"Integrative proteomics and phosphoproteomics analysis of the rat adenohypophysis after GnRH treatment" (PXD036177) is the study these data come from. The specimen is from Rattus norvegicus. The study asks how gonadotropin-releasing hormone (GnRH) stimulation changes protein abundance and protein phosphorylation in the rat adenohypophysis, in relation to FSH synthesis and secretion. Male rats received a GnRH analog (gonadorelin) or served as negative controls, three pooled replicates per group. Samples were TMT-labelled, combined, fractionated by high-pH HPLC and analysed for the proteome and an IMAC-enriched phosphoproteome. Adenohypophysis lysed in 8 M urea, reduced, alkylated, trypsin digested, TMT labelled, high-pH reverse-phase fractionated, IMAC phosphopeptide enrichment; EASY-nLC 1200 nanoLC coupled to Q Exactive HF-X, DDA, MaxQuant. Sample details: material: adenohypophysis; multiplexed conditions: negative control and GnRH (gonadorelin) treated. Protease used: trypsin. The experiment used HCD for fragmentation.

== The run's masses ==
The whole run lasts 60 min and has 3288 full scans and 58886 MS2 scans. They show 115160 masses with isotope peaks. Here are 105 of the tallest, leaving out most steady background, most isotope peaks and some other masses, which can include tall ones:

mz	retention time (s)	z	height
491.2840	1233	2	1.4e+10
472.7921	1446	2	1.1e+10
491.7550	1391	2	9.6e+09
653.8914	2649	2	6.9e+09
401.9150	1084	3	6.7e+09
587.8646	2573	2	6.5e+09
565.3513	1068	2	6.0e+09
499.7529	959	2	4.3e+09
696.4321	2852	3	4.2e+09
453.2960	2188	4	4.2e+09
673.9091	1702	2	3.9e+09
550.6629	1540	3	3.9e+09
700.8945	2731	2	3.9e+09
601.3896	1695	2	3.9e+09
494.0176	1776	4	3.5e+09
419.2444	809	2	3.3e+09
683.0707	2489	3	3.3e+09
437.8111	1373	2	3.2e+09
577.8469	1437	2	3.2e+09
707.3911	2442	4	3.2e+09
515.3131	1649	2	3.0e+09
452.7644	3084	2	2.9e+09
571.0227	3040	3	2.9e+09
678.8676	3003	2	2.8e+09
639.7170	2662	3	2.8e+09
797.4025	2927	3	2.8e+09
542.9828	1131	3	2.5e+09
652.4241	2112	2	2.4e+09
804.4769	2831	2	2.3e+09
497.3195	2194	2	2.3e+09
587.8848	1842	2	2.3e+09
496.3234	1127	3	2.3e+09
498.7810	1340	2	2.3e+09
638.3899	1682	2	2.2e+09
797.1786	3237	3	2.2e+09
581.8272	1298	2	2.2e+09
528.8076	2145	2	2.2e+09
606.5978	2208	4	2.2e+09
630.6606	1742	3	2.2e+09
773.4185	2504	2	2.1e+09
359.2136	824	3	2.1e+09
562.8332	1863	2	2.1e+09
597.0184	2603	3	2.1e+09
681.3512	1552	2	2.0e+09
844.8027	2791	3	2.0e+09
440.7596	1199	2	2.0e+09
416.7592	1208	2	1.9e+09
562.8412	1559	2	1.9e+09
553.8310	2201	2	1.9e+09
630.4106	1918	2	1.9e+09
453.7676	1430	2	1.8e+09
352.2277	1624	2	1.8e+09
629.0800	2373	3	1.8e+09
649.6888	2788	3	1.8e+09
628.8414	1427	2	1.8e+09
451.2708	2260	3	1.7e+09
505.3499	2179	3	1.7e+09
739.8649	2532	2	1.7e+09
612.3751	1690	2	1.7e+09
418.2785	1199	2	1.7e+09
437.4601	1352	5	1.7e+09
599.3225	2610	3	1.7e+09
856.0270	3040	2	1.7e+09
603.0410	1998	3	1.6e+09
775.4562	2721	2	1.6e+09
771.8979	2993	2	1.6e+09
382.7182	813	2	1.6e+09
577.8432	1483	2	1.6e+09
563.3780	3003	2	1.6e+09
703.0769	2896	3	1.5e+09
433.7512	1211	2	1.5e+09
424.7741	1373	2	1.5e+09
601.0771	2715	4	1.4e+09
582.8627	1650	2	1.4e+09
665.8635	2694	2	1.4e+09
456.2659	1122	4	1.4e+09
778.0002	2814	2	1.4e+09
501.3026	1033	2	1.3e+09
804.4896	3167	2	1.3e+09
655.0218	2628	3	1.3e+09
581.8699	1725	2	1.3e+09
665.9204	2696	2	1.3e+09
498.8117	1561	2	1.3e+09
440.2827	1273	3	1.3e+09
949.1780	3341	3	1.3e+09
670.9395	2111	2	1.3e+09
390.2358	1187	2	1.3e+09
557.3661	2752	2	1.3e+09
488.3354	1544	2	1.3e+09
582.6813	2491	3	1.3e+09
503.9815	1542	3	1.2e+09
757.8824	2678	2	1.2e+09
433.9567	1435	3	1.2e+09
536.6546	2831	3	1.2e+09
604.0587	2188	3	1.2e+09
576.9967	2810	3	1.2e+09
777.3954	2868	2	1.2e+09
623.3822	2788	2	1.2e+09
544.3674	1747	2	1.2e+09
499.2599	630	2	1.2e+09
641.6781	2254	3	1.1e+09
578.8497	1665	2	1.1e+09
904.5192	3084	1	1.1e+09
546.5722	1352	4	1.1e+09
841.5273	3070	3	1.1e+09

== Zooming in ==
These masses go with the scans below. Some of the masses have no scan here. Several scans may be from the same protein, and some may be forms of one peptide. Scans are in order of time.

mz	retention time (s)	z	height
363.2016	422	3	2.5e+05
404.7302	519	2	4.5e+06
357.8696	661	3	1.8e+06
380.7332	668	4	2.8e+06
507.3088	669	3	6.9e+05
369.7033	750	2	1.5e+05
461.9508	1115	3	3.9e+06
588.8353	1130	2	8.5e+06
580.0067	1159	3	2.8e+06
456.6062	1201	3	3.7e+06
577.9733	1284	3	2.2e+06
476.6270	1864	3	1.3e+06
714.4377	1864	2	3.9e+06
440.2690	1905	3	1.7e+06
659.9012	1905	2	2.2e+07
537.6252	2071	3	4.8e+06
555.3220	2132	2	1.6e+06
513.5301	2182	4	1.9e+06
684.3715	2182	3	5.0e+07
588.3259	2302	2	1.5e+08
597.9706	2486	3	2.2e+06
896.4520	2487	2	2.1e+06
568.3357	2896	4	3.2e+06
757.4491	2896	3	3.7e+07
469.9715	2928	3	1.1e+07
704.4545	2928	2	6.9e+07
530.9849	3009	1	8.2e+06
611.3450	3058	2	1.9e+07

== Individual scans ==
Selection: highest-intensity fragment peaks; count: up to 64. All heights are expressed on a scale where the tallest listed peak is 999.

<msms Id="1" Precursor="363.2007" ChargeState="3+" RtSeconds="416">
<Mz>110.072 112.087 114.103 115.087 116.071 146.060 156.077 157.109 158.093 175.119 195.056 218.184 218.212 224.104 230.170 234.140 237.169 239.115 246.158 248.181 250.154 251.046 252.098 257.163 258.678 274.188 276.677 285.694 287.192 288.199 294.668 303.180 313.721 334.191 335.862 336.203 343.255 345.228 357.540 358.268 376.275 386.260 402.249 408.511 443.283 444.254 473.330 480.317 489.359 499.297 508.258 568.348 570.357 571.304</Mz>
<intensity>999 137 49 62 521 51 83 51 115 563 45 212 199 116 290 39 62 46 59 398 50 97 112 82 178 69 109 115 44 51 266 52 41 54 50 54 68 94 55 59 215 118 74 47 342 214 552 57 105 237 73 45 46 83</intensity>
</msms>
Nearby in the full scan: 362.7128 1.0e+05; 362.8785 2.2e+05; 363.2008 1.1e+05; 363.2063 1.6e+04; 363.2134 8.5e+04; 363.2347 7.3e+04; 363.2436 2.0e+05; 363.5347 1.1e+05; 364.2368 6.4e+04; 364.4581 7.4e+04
Possible peptides:
* (tmt)-GVGHSM(ox)VR, 99%
Peak identities: [(110.07, "imm H"), (112.09, "imm R-NH3"), (157.11, "y(1)-H2O"), (158.09, "y(1)-NH3"), (175.12, "y(1)"), (230.17, "cleaved tag"), (257.16, "y(2)-NH3"), (274.19, "y(2)"), (287.19, "b(1)"), (334.19, "b(5)++"), (358.27, "a(2)"), (386.26, "b(2)"), (443.28, "b(3)"), (508.26, "y(4)")]

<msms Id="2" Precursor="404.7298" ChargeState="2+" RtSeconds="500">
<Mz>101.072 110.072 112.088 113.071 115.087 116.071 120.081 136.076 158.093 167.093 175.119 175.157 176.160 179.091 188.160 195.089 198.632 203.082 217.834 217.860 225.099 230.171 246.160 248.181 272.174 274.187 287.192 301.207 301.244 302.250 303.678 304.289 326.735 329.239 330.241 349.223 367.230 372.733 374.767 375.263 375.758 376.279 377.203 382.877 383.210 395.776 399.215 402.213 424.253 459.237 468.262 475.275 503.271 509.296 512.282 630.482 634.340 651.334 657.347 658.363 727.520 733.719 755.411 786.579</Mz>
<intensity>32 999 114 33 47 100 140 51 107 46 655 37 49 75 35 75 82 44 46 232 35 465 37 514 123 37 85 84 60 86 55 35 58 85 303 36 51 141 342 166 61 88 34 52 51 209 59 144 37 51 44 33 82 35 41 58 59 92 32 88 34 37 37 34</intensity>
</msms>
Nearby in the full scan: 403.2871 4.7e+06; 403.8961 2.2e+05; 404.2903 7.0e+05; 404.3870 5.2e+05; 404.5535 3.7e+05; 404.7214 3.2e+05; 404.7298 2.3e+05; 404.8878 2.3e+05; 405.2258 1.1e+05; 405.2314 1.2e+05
Possible peptides: no reliable match

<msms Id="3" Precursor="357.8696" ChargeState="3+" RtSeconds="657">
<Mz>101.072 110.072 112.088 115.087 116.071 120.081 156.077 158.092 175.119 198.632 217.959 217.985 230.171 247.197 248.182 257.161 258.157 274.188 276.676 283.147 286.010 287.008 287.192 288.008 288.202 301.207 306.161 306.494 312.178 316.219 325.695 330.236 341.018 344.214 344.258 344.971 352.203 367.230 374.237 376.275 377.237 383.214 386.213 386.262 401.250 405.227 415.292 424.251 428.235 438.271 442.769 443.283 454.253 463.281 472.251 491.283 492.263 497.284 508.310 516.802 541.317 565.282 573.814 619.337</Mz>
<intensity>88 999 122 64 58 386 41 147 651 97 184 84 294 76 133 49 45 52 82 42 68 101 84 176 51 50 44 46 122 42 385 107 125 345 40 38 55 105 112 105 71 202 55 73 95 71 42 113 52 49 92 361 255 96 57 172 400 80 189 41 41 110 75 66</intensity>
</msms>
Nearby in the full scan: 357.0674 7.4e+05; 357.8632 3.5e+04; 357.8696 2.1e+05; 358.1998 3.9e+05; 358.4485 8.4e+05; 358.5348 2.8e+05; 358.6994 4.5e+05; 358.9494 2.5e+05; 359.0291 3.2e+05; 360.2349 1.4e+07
Relative to scan 1, this peptide measures about 15.99 Da lighter. Recurring here: scan 1's b(1), b(2), b(3), y(1) and y(2). Shifted by that mass: that scan's y(4) to 492.26.
Possible peptides:
* (tmt)-GVGHSMVR, 99%
Peak identities: [(110.07, "imm H"), (112.09, "imm R-NH3"), (158.09, "y(1)-NH3"), (175.12, "y(1)"), (230.17, "cleaved tag"), (257.16, "y(2)-NH3"), (274.19, "y(2)"), (287.19, "b(1)"), (306.16, "y(5)-H2O++"), (386.26, "b(2)"), (405.23, "y(3)"), (415.29, "a(3)"), (443.28, "b(3)"), (492.26, "y(4)")]

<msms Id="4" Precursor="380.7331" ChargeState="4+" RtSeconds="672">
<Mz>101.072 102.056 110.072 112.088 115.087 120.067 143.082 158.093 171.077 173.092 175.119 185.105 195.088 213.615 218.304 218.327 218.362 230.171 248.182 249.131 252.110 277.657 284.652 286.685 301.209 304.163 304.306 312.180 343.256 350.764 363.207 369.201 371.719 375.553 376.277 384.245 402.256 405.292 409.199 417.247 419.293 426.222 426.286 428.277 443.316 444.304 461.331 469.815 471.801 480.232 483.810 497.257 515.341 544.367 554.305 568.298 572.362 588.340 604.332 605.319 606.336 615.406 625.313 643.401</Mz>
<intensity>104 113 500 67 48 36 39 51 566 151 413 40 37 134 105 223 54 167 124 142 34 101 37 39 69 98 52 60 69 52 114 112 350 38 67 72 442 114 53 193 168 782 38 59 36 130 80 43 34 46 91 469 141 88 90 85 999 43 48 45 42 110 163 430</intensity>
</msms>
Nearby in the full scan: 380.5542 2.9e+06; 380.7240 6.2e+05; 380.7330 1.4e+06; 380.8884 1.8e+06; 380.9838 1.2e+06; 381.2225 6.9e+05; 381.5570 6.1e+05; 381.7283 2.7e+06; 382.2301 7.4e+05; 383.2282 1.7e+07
Possible peptides:
* (tmt)-LK(tmt)HEHIER, 99%
Peak identities: [(102.06, "imm E"), (110.07, "imm H"), (112.09, "imm R-NH3"), (158.09, "y(1)-NH3"), (175.12, "y(1)"), (230.17, "cleaved tag"), (277.66, "y(4)++"), (304.16, "y(2)"), (343.26, "b(1)"), (350.76, "b(2)++"), (417.25, "y(3)"), (419.29, "b(3)++"), (483.81, "b(4)++"), (554.31, "y(4)")]
Another precursor seems to contribute: (tmt)-ATLGAAGGHR (3+), giving y(2) 312.18, y(3) 369.20, b(2) 402.26, y(4) 426.22, y(5) 497.26, b(3) 515.34, y(6) 568.30, b(4) 572.36, b(5) 643.40

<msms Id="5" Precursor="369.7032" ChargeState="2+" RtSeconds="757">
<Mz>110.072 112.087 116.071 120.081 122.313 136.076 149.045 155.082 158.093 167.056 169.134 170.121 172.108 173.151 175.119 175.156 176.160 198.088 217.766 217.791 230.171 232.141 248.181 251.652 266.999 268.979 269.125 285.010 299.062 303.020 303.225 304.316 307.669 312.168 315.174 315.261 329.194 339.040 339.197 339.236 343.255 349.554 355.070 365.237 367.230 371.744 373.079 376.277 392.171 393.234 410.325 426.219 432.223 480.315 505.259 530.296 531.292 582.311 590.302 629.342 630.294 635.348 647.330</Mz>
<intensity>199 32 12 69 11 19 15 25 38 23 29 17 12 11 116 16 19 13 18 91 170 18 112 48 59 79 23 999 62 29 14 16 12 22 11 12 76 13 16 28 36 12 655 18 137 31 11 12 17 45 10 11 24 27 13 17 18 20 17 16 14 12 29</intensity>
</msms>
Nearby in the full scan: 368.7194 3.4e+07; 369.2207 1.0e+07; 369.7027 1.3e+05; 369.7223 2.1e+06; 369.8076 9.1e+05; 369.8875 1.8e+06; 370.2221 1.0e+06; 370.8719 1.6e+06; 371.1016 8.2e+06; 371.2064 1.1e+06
Possible peptides: no peptide assigned

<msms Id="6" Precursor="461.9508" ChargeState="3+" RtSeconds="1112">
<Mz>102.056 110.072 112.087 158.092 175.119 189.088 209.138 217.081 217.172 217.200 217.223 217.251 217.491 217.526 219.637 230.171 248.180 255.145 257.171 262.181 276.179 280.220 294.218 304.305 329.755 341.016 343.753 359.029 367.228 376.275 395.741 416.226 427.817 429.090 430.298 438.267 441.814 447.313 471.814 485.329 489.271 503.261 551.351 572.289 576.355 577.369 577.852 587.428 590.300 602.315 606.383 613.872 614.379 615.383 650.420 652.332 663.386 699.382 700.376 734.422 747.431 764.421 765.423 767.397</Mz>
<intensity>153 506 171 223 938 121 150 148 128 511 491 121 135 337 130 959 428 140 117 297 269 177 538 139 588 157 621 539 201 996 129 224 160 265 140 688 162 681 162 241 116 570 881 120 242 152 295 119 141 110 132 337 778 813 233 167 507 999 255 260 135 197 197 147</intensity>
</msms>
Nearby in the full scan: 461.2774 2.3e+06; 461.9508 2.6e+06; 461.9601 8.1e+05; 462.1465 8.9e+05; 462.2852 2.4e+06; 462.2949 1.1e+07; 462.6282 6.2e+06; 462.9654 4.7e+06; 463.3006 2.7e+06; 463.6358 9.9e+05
Possible peptides:
* (tmt)-HALVASEAK(tmt), 99%
Peak identities: [(102.06, "imm E"), (110.07, "imm H"), (219.64, "b(2)++"), (230.17, "cleaved tag"), (276.18, "b(3)++"), (367.23, "b(1)"), (376.28, "y(1)"), (395.74, "b(6)-H2O++"), (438.27, "b(2)"), (447.31, "y(2)"), (551.35, "b(3)"), (576.36, "y(3)"), (650.42, "b(4)"), (663.39, "y(4)"), (734.42, "y(5)")]

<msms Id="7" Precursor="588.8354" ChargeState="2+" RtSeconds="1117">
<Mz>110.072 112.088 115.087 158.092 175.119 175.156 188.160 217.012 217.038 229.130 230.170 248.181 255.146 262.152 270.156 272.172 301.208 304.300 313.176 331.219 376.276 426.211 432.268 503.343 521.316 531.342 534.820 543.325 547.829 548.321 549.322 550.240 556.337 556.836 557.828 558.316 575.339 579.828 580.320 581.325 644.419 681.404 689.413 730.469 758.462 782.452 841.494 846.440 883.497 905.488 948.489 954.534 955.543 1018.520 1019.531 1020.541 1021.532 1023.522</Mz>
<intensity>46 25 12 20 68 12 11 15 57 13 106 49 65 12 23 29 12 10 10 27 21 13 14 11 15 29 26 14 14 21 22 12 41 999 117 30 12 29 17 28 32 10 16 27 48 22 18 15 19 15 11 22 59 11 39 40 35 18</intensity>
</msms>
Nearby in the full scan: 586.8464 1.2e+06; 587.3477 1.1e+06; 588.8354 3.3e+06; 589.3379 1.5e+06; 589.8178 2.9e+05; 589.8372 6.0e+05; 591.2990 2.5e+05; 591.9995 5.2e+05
Possible peptides:
* (tmt)-TTVINM(ox)PR, 95%
Peak identities: [(112.09, "imm R-NH3"), (158.09, "y(1)-NH3"), (175.12, "y(1)"), (230.17, "cleaved tag"), (255.15, "y(2)-NH3"), (272.17, "y(2)"), (331.22, "b(1)"), (432.27, "b(2)"), (503.34, "a(3)"), (556.84, "precursor-CH4SO++"), (579.83, "precursor-H2O++"), (580.32, "precursor-NH3++"), (644.42, "b(4)"), (681.40, "y(6)-CH4SO"), (730.47, "a(5)"), (758.46, "b(5)"), (782.45, "y(7)-CH4SO"), (841.49, "b(6)-CH4SO")]

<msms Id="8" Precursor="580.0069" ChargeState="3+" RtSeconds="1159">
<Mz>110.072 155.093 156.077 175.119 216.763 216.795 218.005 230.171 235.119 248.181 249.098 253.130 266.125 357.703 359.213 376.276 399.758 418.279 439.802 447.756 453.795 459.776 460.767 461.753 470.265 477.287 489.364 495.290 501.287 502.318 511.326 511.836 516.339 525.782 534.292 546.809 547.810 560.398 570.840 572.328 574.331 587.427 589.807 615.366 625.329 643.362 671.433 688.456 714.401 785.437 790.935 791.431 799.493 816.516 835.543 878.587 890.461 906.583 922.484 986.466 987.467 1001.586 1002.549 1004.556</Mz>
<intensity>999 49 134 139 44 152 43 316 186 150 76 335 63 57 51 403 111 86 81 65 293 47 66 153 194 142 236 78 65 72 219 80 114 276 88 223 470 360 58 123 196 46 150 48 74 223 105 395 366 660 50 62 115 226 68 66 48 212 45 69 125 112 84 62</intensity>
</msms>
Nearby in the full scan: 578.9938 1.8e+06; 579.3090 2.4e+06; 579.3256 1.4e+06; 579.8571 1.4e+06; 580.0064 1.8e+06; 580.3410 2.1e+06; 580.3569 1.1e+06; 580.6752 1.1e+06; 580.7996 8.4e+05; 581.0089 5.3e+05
Possible peptides:
* (tmt)-EAAAAAAHQQALK(tmt), 99%
Peak identities: [(110.07, "imm H"), (230.17, "cleaved tag"), (266.13, "int(HQ)"), (359.21, "b(1)"), (376.28, "y(1)"), (461.75, "b(8)++"), (477.29, "y(6)++"), (489.36, "y(2)"), (501.29, "b(3)"), (525.78, "b(9)++"), (560.40, "y(3)"), (572.33, "b(4)"), (574.33, "precursor-NH3+++"), (589.81, "b(10)++"), (615.37, "a(5)"), (625.33, "b(11)++"), (643.36, "b(5)"), (671.43, "y(4)-NH3"), (688.46, "y(4)"), (714.40, "b(6)"), (785.44, "b(7)"), (799.49, "y(5)-NH3"), (816.52, "y(5)")]

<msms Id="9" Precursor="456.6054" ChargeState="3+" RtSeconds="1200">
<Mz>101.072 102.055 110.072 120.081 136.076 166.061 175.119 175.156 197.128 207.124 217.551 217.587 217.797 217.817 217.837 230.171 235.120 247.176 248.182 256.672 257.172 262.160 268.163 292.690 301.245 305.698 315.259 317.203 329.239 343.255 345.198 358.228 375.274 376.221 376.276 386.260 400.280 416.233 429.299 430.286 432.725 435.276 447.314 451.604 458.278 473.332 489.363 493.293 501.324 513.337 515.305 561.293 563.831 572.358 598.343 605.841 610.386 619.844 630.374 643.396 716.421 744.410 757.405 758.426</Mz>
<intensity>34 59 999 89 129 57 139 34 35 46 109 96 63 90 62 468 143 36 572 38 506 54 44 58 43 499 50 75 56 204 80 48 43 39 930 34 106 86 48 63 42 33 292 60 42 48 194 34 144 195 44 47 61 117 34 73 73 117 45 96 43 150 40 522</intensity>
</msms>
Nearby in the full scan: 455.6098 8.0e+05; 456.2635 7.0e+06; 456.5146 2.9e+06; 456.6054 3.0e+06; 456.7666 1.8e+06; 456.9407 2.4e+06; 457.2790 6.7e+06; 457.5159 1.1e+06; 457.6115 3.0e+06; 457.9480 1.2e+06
Possible peptides:
* (tmt)-SLAAADPHK(tmt), 85%
Peak identities: [(110.07, "imm H"), (207.12, "int(PH-CO)"), (230.17, "cleaved tag"), (235.12, "int(PH)"), (257.17, "y(2)++"), (305.70, "y(3)++"), (317.20, "b(1)"), (376.28, "y(1)"), (430.29, "b(2)"), (473.33, "a(3)"), (501.32, "b(3)"), (513.34, "y(2)"), (572.36, "b(4)"), (610.39, "y(3)"), (643.40, "b(5)"), (758.43, "b(6)")]

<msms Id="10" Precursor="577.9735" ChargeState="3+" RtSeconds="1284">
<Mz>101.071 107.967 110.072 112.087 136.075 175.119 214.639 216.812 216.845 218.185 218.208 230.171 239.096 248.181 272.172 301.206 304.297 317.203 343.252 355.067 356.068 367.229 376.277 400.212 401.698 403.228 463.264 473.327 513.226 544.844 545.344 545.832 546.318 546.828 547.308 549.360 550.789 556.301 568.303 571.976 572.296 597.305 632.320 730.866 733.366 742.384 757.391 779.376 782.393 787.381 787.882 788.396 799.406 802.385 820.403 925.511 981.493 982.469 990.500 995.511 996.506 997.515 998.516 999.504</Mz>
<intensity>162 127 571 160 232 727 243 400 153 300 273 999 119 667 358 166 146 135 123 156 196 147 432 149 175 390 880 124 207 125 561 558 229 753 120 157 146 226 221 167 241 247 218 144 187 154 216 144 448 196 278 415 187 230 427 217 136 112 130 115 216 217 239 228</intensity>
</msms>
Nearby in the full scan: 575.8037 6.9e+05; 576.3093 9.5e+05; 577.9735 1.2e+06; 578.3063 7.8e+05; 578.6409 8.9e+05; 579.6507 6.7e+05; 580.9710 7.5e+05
Possible peptides:
* (tmt)-LC(cam)ETSIGQGERPR, 99%
Peak identities: [(101.07, "imm Q"), (112.09, "imm R-NH3"), (175.12, "y(1)"), (214.64, "y(3)++"), (230.17, "cleaved tag"), (272.17, "y(2)"), (343.25, "b(1)"), (400.21, "y(7)++"), (550.79, "y(10)++"), (571.98, "precursor-H2O+++"), (572.30, "precursor-NH3+++"), (597.31, "y(5)-NH3"), (632.32, "b(3)"), (730.87, "b(11)++"), (733.37, "b(4)"), (742.38, "y(6)"), (779.38, "b(12)++"), (782.39, "y(7)-NH3"), (799.41, "y(7)"), (802.39, "b(5)-H2O"), (820.40, "b(5)"), (990.50, "b(7)")]

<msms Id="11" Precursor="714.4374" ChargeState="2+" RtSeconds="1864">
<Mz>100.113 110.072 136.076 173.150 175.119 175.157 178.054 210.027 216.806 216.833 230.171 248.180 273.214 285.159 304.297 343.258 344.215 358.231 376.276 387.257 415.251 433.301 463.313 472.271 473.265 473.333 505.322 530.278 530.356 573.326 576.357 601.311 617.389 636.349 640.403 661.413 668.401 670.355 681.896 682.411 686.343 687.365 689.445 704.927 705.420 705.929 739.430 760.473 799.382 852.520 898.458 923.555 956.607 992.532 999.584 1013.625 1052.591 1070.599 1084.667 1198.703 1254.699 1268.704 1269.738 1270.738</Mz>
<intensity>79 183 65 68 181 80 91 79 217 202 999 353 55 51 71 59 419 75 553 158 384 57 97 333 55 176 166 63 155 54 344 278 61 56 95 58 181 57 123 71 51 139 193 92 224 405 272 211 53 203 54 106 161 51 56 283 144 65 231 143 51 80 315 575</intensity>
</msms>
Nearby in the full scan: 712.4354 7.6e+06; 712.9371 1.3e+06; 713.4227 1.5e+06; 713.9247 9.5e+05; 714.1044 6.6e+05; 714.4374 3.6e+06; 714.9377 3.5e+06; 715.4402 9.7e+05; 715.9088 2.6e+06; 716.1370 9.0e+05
Possible peptides:
* (tmt)-NAGPVAIAEK(tmt), 99%
Peak identities: [(230.17, "cleaved tag"), (344.22, "b(1)"), (376.28, "y(1)"), (387.26, "a(2)"), (415.25, "b(2)"), (472.27, "b(3)"), (505.32, "y(2)"), (576.36, "y(3)"), (640.40, "a(5)"), (668.40, "b(5)"), (689.45, "y(4)"), (705.42, "precursor-H2O++"), (705.93, "precursor-NH3++"), (739.43, "b(6)"), (760.47, "y(5)"), (852.52, "b(7)"), (923.56, "b(8)"), (956.61, "y(7)"), (1013.63, "y(8)"), (1052.59, "b(9)"), (1084.67, "y(9)")]

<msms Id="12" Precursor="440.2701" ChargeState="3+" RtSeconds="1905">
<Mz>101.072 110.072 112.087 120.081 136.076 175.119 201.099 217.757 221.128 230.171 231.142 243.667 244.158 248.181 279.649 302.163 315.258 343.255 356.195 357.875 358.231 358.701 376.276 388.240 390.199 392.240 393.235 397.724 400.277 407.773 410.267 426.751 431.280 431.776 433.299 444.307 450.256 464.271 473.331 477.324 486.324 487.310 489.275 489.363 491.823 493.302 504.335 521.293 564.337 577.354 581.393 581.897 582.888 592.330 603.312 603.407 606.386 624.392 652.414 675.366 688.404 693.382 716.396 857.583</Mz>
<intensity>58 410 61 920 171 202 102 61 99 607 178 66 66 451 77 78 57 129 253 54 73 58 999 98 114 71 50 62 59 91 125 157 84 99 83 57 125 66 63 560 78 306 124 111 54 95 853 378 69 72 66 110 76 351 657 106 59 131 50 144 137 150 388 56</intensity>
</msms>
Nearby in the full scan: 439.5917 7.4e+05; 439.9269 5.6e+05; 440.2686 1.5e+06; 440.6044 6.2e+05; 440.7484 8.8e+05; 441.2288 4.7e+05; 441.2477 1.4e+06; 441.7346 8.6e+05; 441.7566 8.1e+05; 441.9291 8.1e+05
Possible peptides:
* (tmt)-C(cam)VNLVQK(tmt), 99%
Peak identities: [(101.07, "imm Q"), (230.17, "cleaved tag"), (244.16, "y(2)-NH3++"), (376.28, "y(1)"), (390.20, "b(1)"), (486.32, "y(2)-H2O"), (487.31, "y(2)-NH3"), (489.28, "b(2)"), (504.34, "y(2)"), (603.31, "b(3)"), (603.41, "y(3)"), (688.40, "a(4)"), (716.40, "b(4)")]
Another precursor seems to contribute: (tmt)-YGAATFTK(tmt) (3+), giving b(2) 450.26, y(2) 477.32, b(3) 521.29, b(4) 592.33, y(3) 624.39, b(5) 693.38

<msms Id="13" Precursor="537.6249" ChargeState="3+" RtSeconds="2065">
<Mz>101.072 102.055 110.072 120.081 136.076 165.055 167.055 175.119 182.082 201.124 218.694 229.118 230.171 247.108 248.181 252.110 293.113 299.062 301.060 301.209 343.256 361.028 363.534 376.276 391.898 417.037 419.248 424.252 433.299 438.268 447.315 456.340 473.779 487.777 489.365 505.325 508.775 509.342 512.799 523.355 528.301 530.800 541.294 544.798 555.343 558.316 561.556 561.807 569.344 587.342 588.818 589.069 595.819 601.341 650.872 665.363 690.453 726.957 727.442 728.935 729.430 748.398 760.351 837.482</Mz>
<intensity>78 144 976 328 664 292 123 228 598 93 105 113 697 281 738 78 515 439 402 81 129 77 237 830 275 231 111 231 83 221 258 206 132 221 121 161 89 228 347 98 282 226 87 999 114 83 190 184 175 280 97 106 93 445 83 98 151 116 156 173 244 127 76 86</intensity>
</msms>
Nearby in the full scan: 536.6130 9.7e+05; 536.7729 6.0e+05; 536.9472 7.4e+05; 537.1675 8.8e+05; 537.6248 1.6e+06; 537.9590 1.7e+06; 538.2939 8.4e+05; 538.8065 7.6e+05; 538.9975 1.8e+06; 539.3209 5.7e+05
Possible peptides:
* (tmt)-LLPHM(ox)HNIVEY, 98%
Peak identities: [(102.06, "imm E"), (110.07, "imm H"), (136.08, "imm Y"), (182.08, "y(1)"), (230.17, "cleaved tag"), (293.11, "y(2)-H2O"), (343.26, "b(1)"), (419.25, "b(5)++"), (456.34, "b(2)"), (487.78, "b(6)++"), (544.80, "b(7)++"), (601.34, "b(8)++"), (650.87, "b(9)++"), (690.45, "b(4)"), (837.48, "b(5)")]

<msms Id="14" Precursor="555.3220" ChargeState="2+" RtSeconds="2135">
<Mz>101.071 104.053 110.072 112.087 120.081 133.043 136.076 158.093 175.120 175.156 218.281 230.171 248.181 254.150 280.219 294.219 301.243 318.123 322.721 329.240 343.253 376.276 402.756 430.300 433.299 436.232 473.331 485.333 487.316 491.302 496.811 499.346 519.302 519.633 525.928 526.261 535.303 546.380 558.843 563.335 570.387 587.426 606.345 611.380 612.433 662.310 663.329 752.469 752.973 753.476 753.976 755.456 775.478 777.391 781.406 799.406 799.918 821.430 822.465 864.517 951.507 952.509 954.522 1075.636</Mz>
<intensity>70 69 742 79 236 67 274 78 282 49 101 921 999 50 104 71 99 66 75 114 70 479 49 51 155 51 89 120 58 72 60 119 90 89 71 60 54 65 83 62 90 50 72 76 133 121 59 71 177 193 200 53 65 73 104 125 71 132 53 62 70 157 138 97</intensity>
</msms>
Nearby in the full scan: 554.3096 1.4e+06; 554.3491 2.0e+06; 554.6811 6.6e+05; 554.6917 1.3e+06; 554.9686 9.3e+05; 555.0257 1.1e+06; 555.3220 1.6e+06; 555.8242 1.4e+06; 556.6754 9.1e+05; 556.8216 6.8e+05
Possible peptides:
* (tmt)-VGILYC(cam)R, 90%
Peak identities: [(112.09, "imm R-NH3"), (133.04, "imm C(cam)"), (136.08, "imm Y"), (158.09, "y(1)-NH3"), (175.12, "y(1)"), (230.17, "cleaved tag"), (301.24, "a(1)"), (318.12, "y(2)-NH3"), (329.24, "b(1)"), (499.35, "b(3)"), (612.43, "b(4)"), (781.41, "y(6)")]

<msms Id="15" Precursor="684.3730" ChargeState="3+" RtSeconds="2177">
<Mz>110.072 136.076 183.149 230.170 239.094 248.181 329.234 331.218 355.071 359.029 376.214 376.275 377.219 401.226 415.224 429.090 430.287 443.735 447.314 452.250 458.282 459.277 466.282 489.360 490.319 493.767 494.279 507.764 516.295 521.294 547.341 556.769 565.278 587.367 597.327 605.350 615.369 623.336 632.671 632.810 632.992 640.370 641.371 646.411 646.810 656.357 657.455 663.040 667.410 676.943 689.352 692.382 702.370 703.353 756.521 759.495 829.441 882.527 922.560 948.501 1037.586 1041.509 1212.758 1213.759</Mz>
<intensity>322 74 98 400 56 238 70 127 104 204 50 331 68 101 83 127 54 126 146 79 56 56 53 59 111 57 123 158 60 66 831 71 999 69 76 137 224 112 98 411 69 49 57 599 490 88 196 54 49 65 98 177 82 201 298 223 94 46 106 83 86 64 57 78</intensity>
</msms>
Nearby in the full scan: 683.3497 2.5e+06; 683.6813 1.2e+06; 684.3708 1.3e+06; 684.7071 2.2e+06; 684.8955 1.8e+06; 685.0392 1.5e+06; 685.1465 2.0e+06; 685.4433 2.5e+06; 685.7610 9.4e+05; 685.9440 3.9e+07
Possible peptides:
* (tmt)-VFESHGQDYLVGNK(tmt), 99%
Peak identities: [(110.07, "imm H"), (136.08, "imm Y"), (230.17, "cleaved tag"), (376.28, "y(1)"), (415.22, "b(5)++"), (443.74, "b(6)++"), (490.32, "y(2)"), (507.76, "b(7)++"), (547.34, "y(3)"), (556.77, "b(8)-NH3++"), (565.28, "b(8)++"), (605.35, "b(3)"), (646.41, "y(4)"), (646.81, "b(9)++"), (692.38, "b(4)"), (703.35, "b(10)++"), (759.50, "y(5)"), (829.44, "b(5)"), (922.56, "y(6)"), (1037.59, "y(7)")]

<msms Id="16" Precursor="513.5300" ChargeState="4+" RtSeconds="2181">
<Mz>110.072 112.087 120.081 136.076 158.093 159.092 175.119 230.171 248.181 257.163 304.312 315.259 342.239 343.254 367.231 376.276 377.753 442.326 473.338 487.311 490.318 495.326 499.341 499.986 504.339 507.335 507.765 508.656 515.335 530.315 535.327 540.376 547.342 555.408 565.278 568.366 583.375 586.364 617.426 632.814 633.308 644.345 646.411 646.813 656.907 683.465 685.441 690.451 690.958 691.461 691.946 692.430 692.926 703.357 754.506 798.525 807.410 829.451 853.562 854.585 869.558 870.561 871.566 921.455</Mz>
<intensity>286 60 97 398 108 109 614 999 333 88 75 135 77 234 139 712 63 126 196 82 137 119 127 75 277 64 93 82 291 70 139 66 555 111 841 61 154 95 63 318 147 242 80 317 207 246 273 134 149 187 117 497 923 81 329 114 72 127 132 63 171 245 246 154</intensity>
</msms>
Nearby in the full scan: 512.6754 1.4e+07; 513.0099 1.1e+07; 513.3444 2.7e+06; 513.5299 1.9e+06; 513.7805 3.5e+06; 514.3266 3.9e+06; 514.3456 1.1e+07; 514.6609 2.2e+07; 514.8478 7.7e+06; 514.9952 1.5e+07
Same neutral mass as scan 15, in a different charge state and at about the same time. Shared peaks include that scan's b(7)++, b(8)++, b(9)++, b(10)++, y(1), y(2), y(3) and y(4).
Possible peptides:
* (tmt)-VFESHGQDYLVGNK(tmt), 99%
Peak identities: [(110.07, "imm H"), (120.08, "imm F"), (136.08, "imm Y"), (230.17, "cleaved tag"), (376.28, "y(1)"), (490.32, "y(2)"), (507.77, "b(7)++"), (530.32, "y(3)-NH3"), (547.34, "y(3)"), (565.28, "b(8)++"), (646.41, "y(4)"), (646.81, "b(9)++"), (703.36, "b(10)++"), (829.45, "b(5)")]

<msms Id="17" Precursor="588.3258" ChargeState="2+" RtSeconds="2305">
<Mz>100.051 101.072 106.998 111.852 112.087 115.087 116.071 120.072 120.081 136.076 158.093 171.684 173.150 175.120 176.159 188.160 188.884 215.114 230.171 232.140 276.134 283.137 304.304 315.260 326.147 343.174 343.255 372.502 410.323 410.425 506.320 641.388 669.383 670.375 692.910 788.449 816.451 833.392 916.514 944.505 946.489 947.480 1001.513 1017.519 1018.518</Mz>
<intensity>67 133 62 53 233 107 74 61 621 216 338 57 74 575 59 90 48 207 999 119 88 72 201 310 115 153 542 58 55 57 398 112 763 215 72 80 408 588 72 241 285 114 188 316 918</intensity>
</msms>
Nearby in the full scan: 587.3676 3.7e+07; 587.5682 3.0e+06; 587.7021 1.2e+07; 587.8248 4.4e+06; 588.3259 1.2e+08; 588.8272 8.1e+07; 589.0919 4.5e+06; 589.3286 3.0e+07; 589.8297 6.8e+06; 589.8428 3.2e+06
Possible peptides:
* (tmt)-LYYFQGR, 99%
Peak identities: [(101.07, "imm Q"), (112.09, "imm R-NH3"), (120.08, "imm F"), (136.08, "imm Y"), (158.09, "y(1)-NH3"), (175.12, "y(1)"), (215.11, "y(2)-NH3"), (230.17, "cleaved tag"), (232.14, "y(2)"), (276.13, "int(FQ)"), (315.26, "a(1)"), (343.17, "y(3)-NH3"), (343.26, "b(1)"), (506.32, "b(2)"), (641.39, "a(3)"), (669.38, "b(3)"), (816.45, "b(4)"), (833.39, "y(6)"), (916.51, "a(5)"), (944.51, "b(5)"), (1001.51, "b(6)")]

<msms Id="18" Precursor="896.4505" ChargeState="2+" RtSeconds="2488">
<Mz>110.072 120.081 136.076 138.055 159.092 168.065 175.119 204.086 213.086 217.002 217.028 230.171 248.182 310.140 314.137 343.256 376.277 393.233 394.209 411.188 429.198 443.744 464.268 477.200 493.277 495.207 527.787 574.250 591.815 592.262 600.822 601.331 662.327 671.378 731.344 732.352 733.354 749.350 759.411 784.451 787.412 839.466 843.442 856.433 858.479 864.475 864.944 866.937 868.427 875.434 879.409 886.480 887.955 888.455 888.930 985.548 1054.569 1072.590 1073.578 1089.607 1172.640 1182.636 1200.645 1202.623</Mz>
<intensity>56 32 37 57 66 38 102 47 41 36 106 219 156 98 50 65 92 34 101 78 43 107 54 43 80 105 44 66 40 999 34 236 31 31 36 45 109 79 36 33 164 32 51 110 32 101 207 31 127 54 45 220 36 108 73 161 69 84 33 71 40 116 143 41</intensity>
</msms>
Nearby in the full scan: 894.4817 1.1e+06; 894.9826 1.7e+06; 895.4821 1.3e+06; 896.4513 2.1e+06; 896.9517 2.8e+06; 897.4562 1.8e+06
Possible peptides:
* (tmt)-YAHWVVSQPPDTY, 99%
Peak identities: [(110.07, "imm H"), (136.08, "imm Y"), (159.09, "imm W"), (213.09, "int(PD)"), (230.17, "cleaved tag"), (310.14, "int(PPD)"), (314.14, "int(PDT)"), (393.23, "b(1)"), (411.19, "int(PPDT)"), (464.27, "b(2)"), (477.20, "y(4)-H2O"), (493.28, "b(6)++"), (495.21, "y(4)"), (527.79, "b(7)-H2O++"), (574.25, "y(5)-H2O"), (591.82, "b(8)-H2O++"), (592.26, "y(5)"), (600.82, "b(8)++"), (601.33, "b(3)"), (759.41, "a(4)"), (787.41, "b(4)"), (858.48, "a(5)"), (886.48, "b(5)"), (985.55, "b(6)"), (1054.57, "b(7)-H2O"), (1072.59, "b(7)"), (1172.64, "a(8)"), (1182.64, "b(8)-H2O"), (1200.65, "b(8)")]

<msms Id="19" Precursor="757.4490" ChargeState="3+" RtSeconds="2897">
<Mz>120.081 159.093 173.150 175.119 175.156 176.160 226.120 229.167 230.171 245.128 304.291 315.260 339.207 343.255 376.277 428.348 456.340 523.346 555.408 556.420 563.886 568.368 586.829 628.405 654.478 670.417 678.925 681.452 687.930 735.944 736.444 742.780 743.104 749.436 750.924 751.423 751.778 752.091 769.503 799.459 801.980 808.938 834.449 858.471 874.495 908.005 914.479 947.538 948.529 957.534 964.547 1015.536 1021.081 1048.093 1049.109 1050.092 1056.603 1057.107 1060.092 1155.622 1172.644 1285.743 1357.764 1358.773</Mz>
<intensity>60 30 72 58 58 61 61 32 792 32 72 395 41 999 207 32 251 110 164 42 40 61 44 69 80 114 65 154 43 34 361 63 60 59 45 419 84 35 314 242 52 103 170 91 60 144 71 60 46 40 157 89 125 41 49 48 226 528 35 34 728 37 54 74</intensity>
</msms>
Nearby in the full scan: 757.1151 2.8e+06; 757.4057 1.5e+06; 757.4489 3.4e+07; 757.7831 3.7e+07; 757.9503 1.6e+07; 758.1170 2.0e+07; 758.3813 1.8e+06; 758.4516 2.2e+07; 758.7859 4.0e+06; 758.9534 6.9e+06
Possible peptides:
* (tmt)-LLVVDK(tmt)ETDEFFK(tmt), 99%
Peak identities: [(120.08, "imm F"), (230.17, "cleaved tag"), (315.26, "a(1)"), (343.26, "b(1)"), (376.28, "y(1)"), (428.35, "a(2)"), (456.34, "b(2)"), (523.35, "y(2)"), (555.41, "b(3)"), (563.89, "b(6)++"), (628.41, "b(7)++"), (654.48, "b(4)"), (670.42, "y(3)"), (678.93, "b(8)++"), (736.44, "b(9)++"), (751.42, "y(8)++"), (751.78, "precursor-NH3+++"), (769.50, "b(5)"), (799.46, "y(4)"), (808.94, "y(9)++"), (858.47, "y(10)++"), (874.50, "b(11)++"), (908.01, "y(11)++"), (914.48, "y(5)"), (964.55, "y(12)++"), (1015.54, "y(6)")]

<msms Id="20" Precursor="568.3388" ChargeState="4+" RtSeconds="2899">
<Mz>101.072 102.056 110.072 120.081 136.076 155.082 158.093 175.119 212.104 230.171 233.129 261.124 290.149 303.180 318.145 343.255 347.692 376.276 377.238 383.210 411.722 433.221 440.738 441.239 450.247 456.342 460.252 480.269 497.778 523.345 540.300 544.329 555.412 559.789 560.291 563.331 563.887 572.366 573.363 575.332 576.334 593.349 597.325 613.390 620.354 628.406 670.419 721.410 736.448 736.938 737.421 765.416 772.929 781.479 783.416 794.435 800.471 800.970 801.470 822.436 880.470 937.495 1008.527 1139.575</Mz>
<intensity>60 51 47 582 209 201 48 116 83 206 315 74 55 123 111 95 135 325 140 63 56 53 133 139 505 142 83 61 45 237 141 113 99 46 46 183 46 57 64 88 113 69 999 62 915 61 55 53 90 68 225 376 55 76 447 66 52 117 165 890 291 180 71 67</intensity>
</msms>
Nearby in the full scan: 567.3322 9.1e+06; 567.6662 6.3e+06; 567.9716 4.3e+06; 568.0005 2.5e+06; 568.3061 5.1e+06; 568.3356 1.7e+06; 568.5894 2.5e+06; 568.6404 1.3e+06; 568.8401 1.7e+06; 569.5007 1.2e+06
The same neutral mass as scan 19, at another charge and at about the same time. The peaks in common include that scan's b(2), b(3), b(6)++, b(7)++, b(9)++, y(1), y(2) and y(3).
Possible peptides:
* (tmt)-LLVVDK(tmt)ETDEFFK(tmt), 99%
Peak identities: [(102.06, "imm E"), (120.08, "imm F"), (230.17, "cleaved tag"), (343.26, "b(1)"), (376.28, "y(1)"), (456.34, "b(2)"), (523.35, "y(2)"), (555.41, "b(3)"), (563.89, "b(6)++"), (628.41, "b(7)++"), (670.42, "y(3)"), (736.45, "b(9)++"), (800.97, "b(10)++"), (801.47, "b(10)++ isotope")]

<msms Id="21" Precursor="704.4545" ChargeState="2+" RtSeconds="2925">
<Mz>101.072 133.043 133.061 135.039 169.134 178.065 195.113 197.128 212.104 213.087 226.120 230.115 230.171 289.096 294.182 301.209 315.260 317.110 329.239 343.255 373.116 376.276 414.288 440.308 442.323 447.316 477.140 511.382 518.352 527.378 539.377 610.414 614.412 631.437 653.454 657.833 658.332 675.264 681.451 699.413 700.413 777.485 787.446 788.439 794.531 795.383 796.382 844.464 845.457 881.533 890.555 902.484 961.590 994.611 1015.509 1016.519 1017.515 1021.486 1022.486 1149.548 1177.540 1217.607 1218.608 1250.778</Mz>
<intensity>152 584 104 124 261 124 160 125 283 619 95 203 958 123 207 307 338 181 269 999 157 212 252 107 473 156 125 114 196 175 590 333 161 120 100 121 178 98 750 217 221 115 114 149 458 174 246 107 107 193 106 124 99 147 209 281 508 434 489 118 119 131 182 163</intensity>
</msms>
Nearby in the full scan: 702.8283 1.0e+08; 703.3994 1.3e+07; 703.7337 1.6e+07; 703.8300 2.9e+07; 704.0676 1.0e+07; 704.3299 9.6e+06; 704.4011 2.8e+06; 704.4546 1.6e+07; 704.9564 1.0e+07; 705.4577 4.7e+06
Possible peptides:
* (tmt)-AILSYLAAK(tmt), 90%
Peak identities: [(230.17, "cleaved tag"), (301.21, "b(1)"), (376.28, "y(1)"), (414.29, "b(2)"), (447.32, "y(2)"), (518.35, "y(3)"), (527.38, "b(3)"), (614.41, "b(4)"), (631.44, "y(4)"), (777.49, "b(5)"), (881.53, "y(6)"), (890.56, "b(6)"), (961.59, "b(7)"), (994.61, "y(7)")]
Another precursor seems to contribute: (tmt)-VLPAALPPVPQPVC(cam)TYR (3+), giving b(2) 442.32, b(3) 539.38, b(4) 610.41, b(5) 681.45, y(6) 795.38

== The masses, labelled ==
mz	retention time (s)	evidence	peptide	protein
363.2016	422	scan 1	(tmt)-GVGHSM(ox)VR	Brpf1
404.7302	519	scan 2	unknown	-
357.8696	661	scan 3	(tmt)-GVGHSMVR	Brpf1
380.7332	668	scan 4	(tmt)-LK(tmt)HEHIER	Arhgap35
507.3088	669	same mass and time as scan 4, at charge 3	(tmt)-LK(tmt)HEHIER	Arhgap35
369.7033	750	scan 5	unknown	-
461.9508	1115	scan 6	(tmt)-HALVASEAK(tmt)	Git2
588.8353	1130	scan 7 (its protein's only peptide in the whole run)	(tmt)-TTVINM(ox)PR	ifitm3 (rests on one peptide)
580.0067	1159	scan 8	(tmt)-EAAAAAAHQQALK(tmt)	Mideas
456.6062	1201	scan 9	(tmt)-SLAAADPHK(tmt)	Mideas
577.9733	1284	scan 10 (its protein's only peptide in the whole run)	(tmt)-LC(cam)ETSIGQGERPR	Gimap8 (rests on one peptide)
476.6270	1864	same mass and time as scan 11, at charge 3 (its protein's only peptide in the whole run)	(tmt)-NAGPVAIAEK(tmt)	Zfp451 (rests on one peptide)
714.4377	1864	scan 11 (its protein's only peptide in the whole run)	(tmt)-NAGPVAIAEK(tmt)	Zfp451 (rests on one peptide)
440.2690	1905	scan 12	(tmt)-C(cam)VNLVQK(tmt)	Tnpo1
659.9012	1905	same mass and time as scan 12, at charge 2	(tmt)-C(cam)VNLVQK(tmt)	Tnpo1
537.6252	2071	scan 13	(tmt)-LLPHM(ox)HNIVEY	Tnpo1
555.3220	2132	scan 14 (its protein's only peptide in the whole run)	(tmt)-VGILYC(cam)R	Sipa1 (rests on one peptide)
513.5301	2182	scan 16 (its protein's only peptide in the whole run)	(tmt)-VFESHGQDYLVGNK(tmt)	Gsta6 (rests on one peptide)
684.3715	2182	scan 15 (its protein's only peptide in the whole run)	(tmt)-VFESHGQDYLVGNK(tmt)	Gsta6 (rests on one peptide)
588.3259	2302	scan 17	(tmt)-LYYFQGR	Gsta4
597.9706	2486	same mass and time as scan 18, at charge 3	(tmt)-YAHWVVSQPPDTY	Tnpo1
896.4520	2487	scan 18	(tmt)-YAHWVVSQPPDTY	Tnpo1
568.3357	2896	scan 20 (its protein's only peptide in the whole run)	(tmt)-LLVVDK(tmt)ETDEFFK(tmt)	Nherf1 (rests on one peptide)
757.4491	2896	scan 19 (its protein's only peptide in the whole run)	(tmt)-LLVVDK(tmt)ETDEFFK(tmt)	Nherf1 (rests on one peptide)
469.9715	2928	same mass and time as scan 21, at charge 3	(tmt)-AILSYLAAK(tmt)	Gsta4
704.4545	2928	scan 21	(tmt)-AILSYLAAK(tmt)	Gsta4
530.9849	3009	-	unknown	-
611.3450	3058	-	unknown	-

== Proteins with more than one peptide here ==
- Scans 8 and 9: 2 peptides of Mitotic deacetylase associated SANT domain protein (Mideas, D4ACA6). These scans cover residues 732-740 and 1068-1080 of its 1089 residues.
- Scans 12, 13 and 18: 3 peptides of Transportin 1 (Tnpo1, A0A8I6AK79). These scans cover residues 258-268, 473-485 and 620-626 of its 898 residues.
- Scans 17 and 21: 2 peptides of Glutathione S-transferase alpha-4 (Gsta4, P14942). These scans cover residues 7-13 and 70-78 of its 222 residues.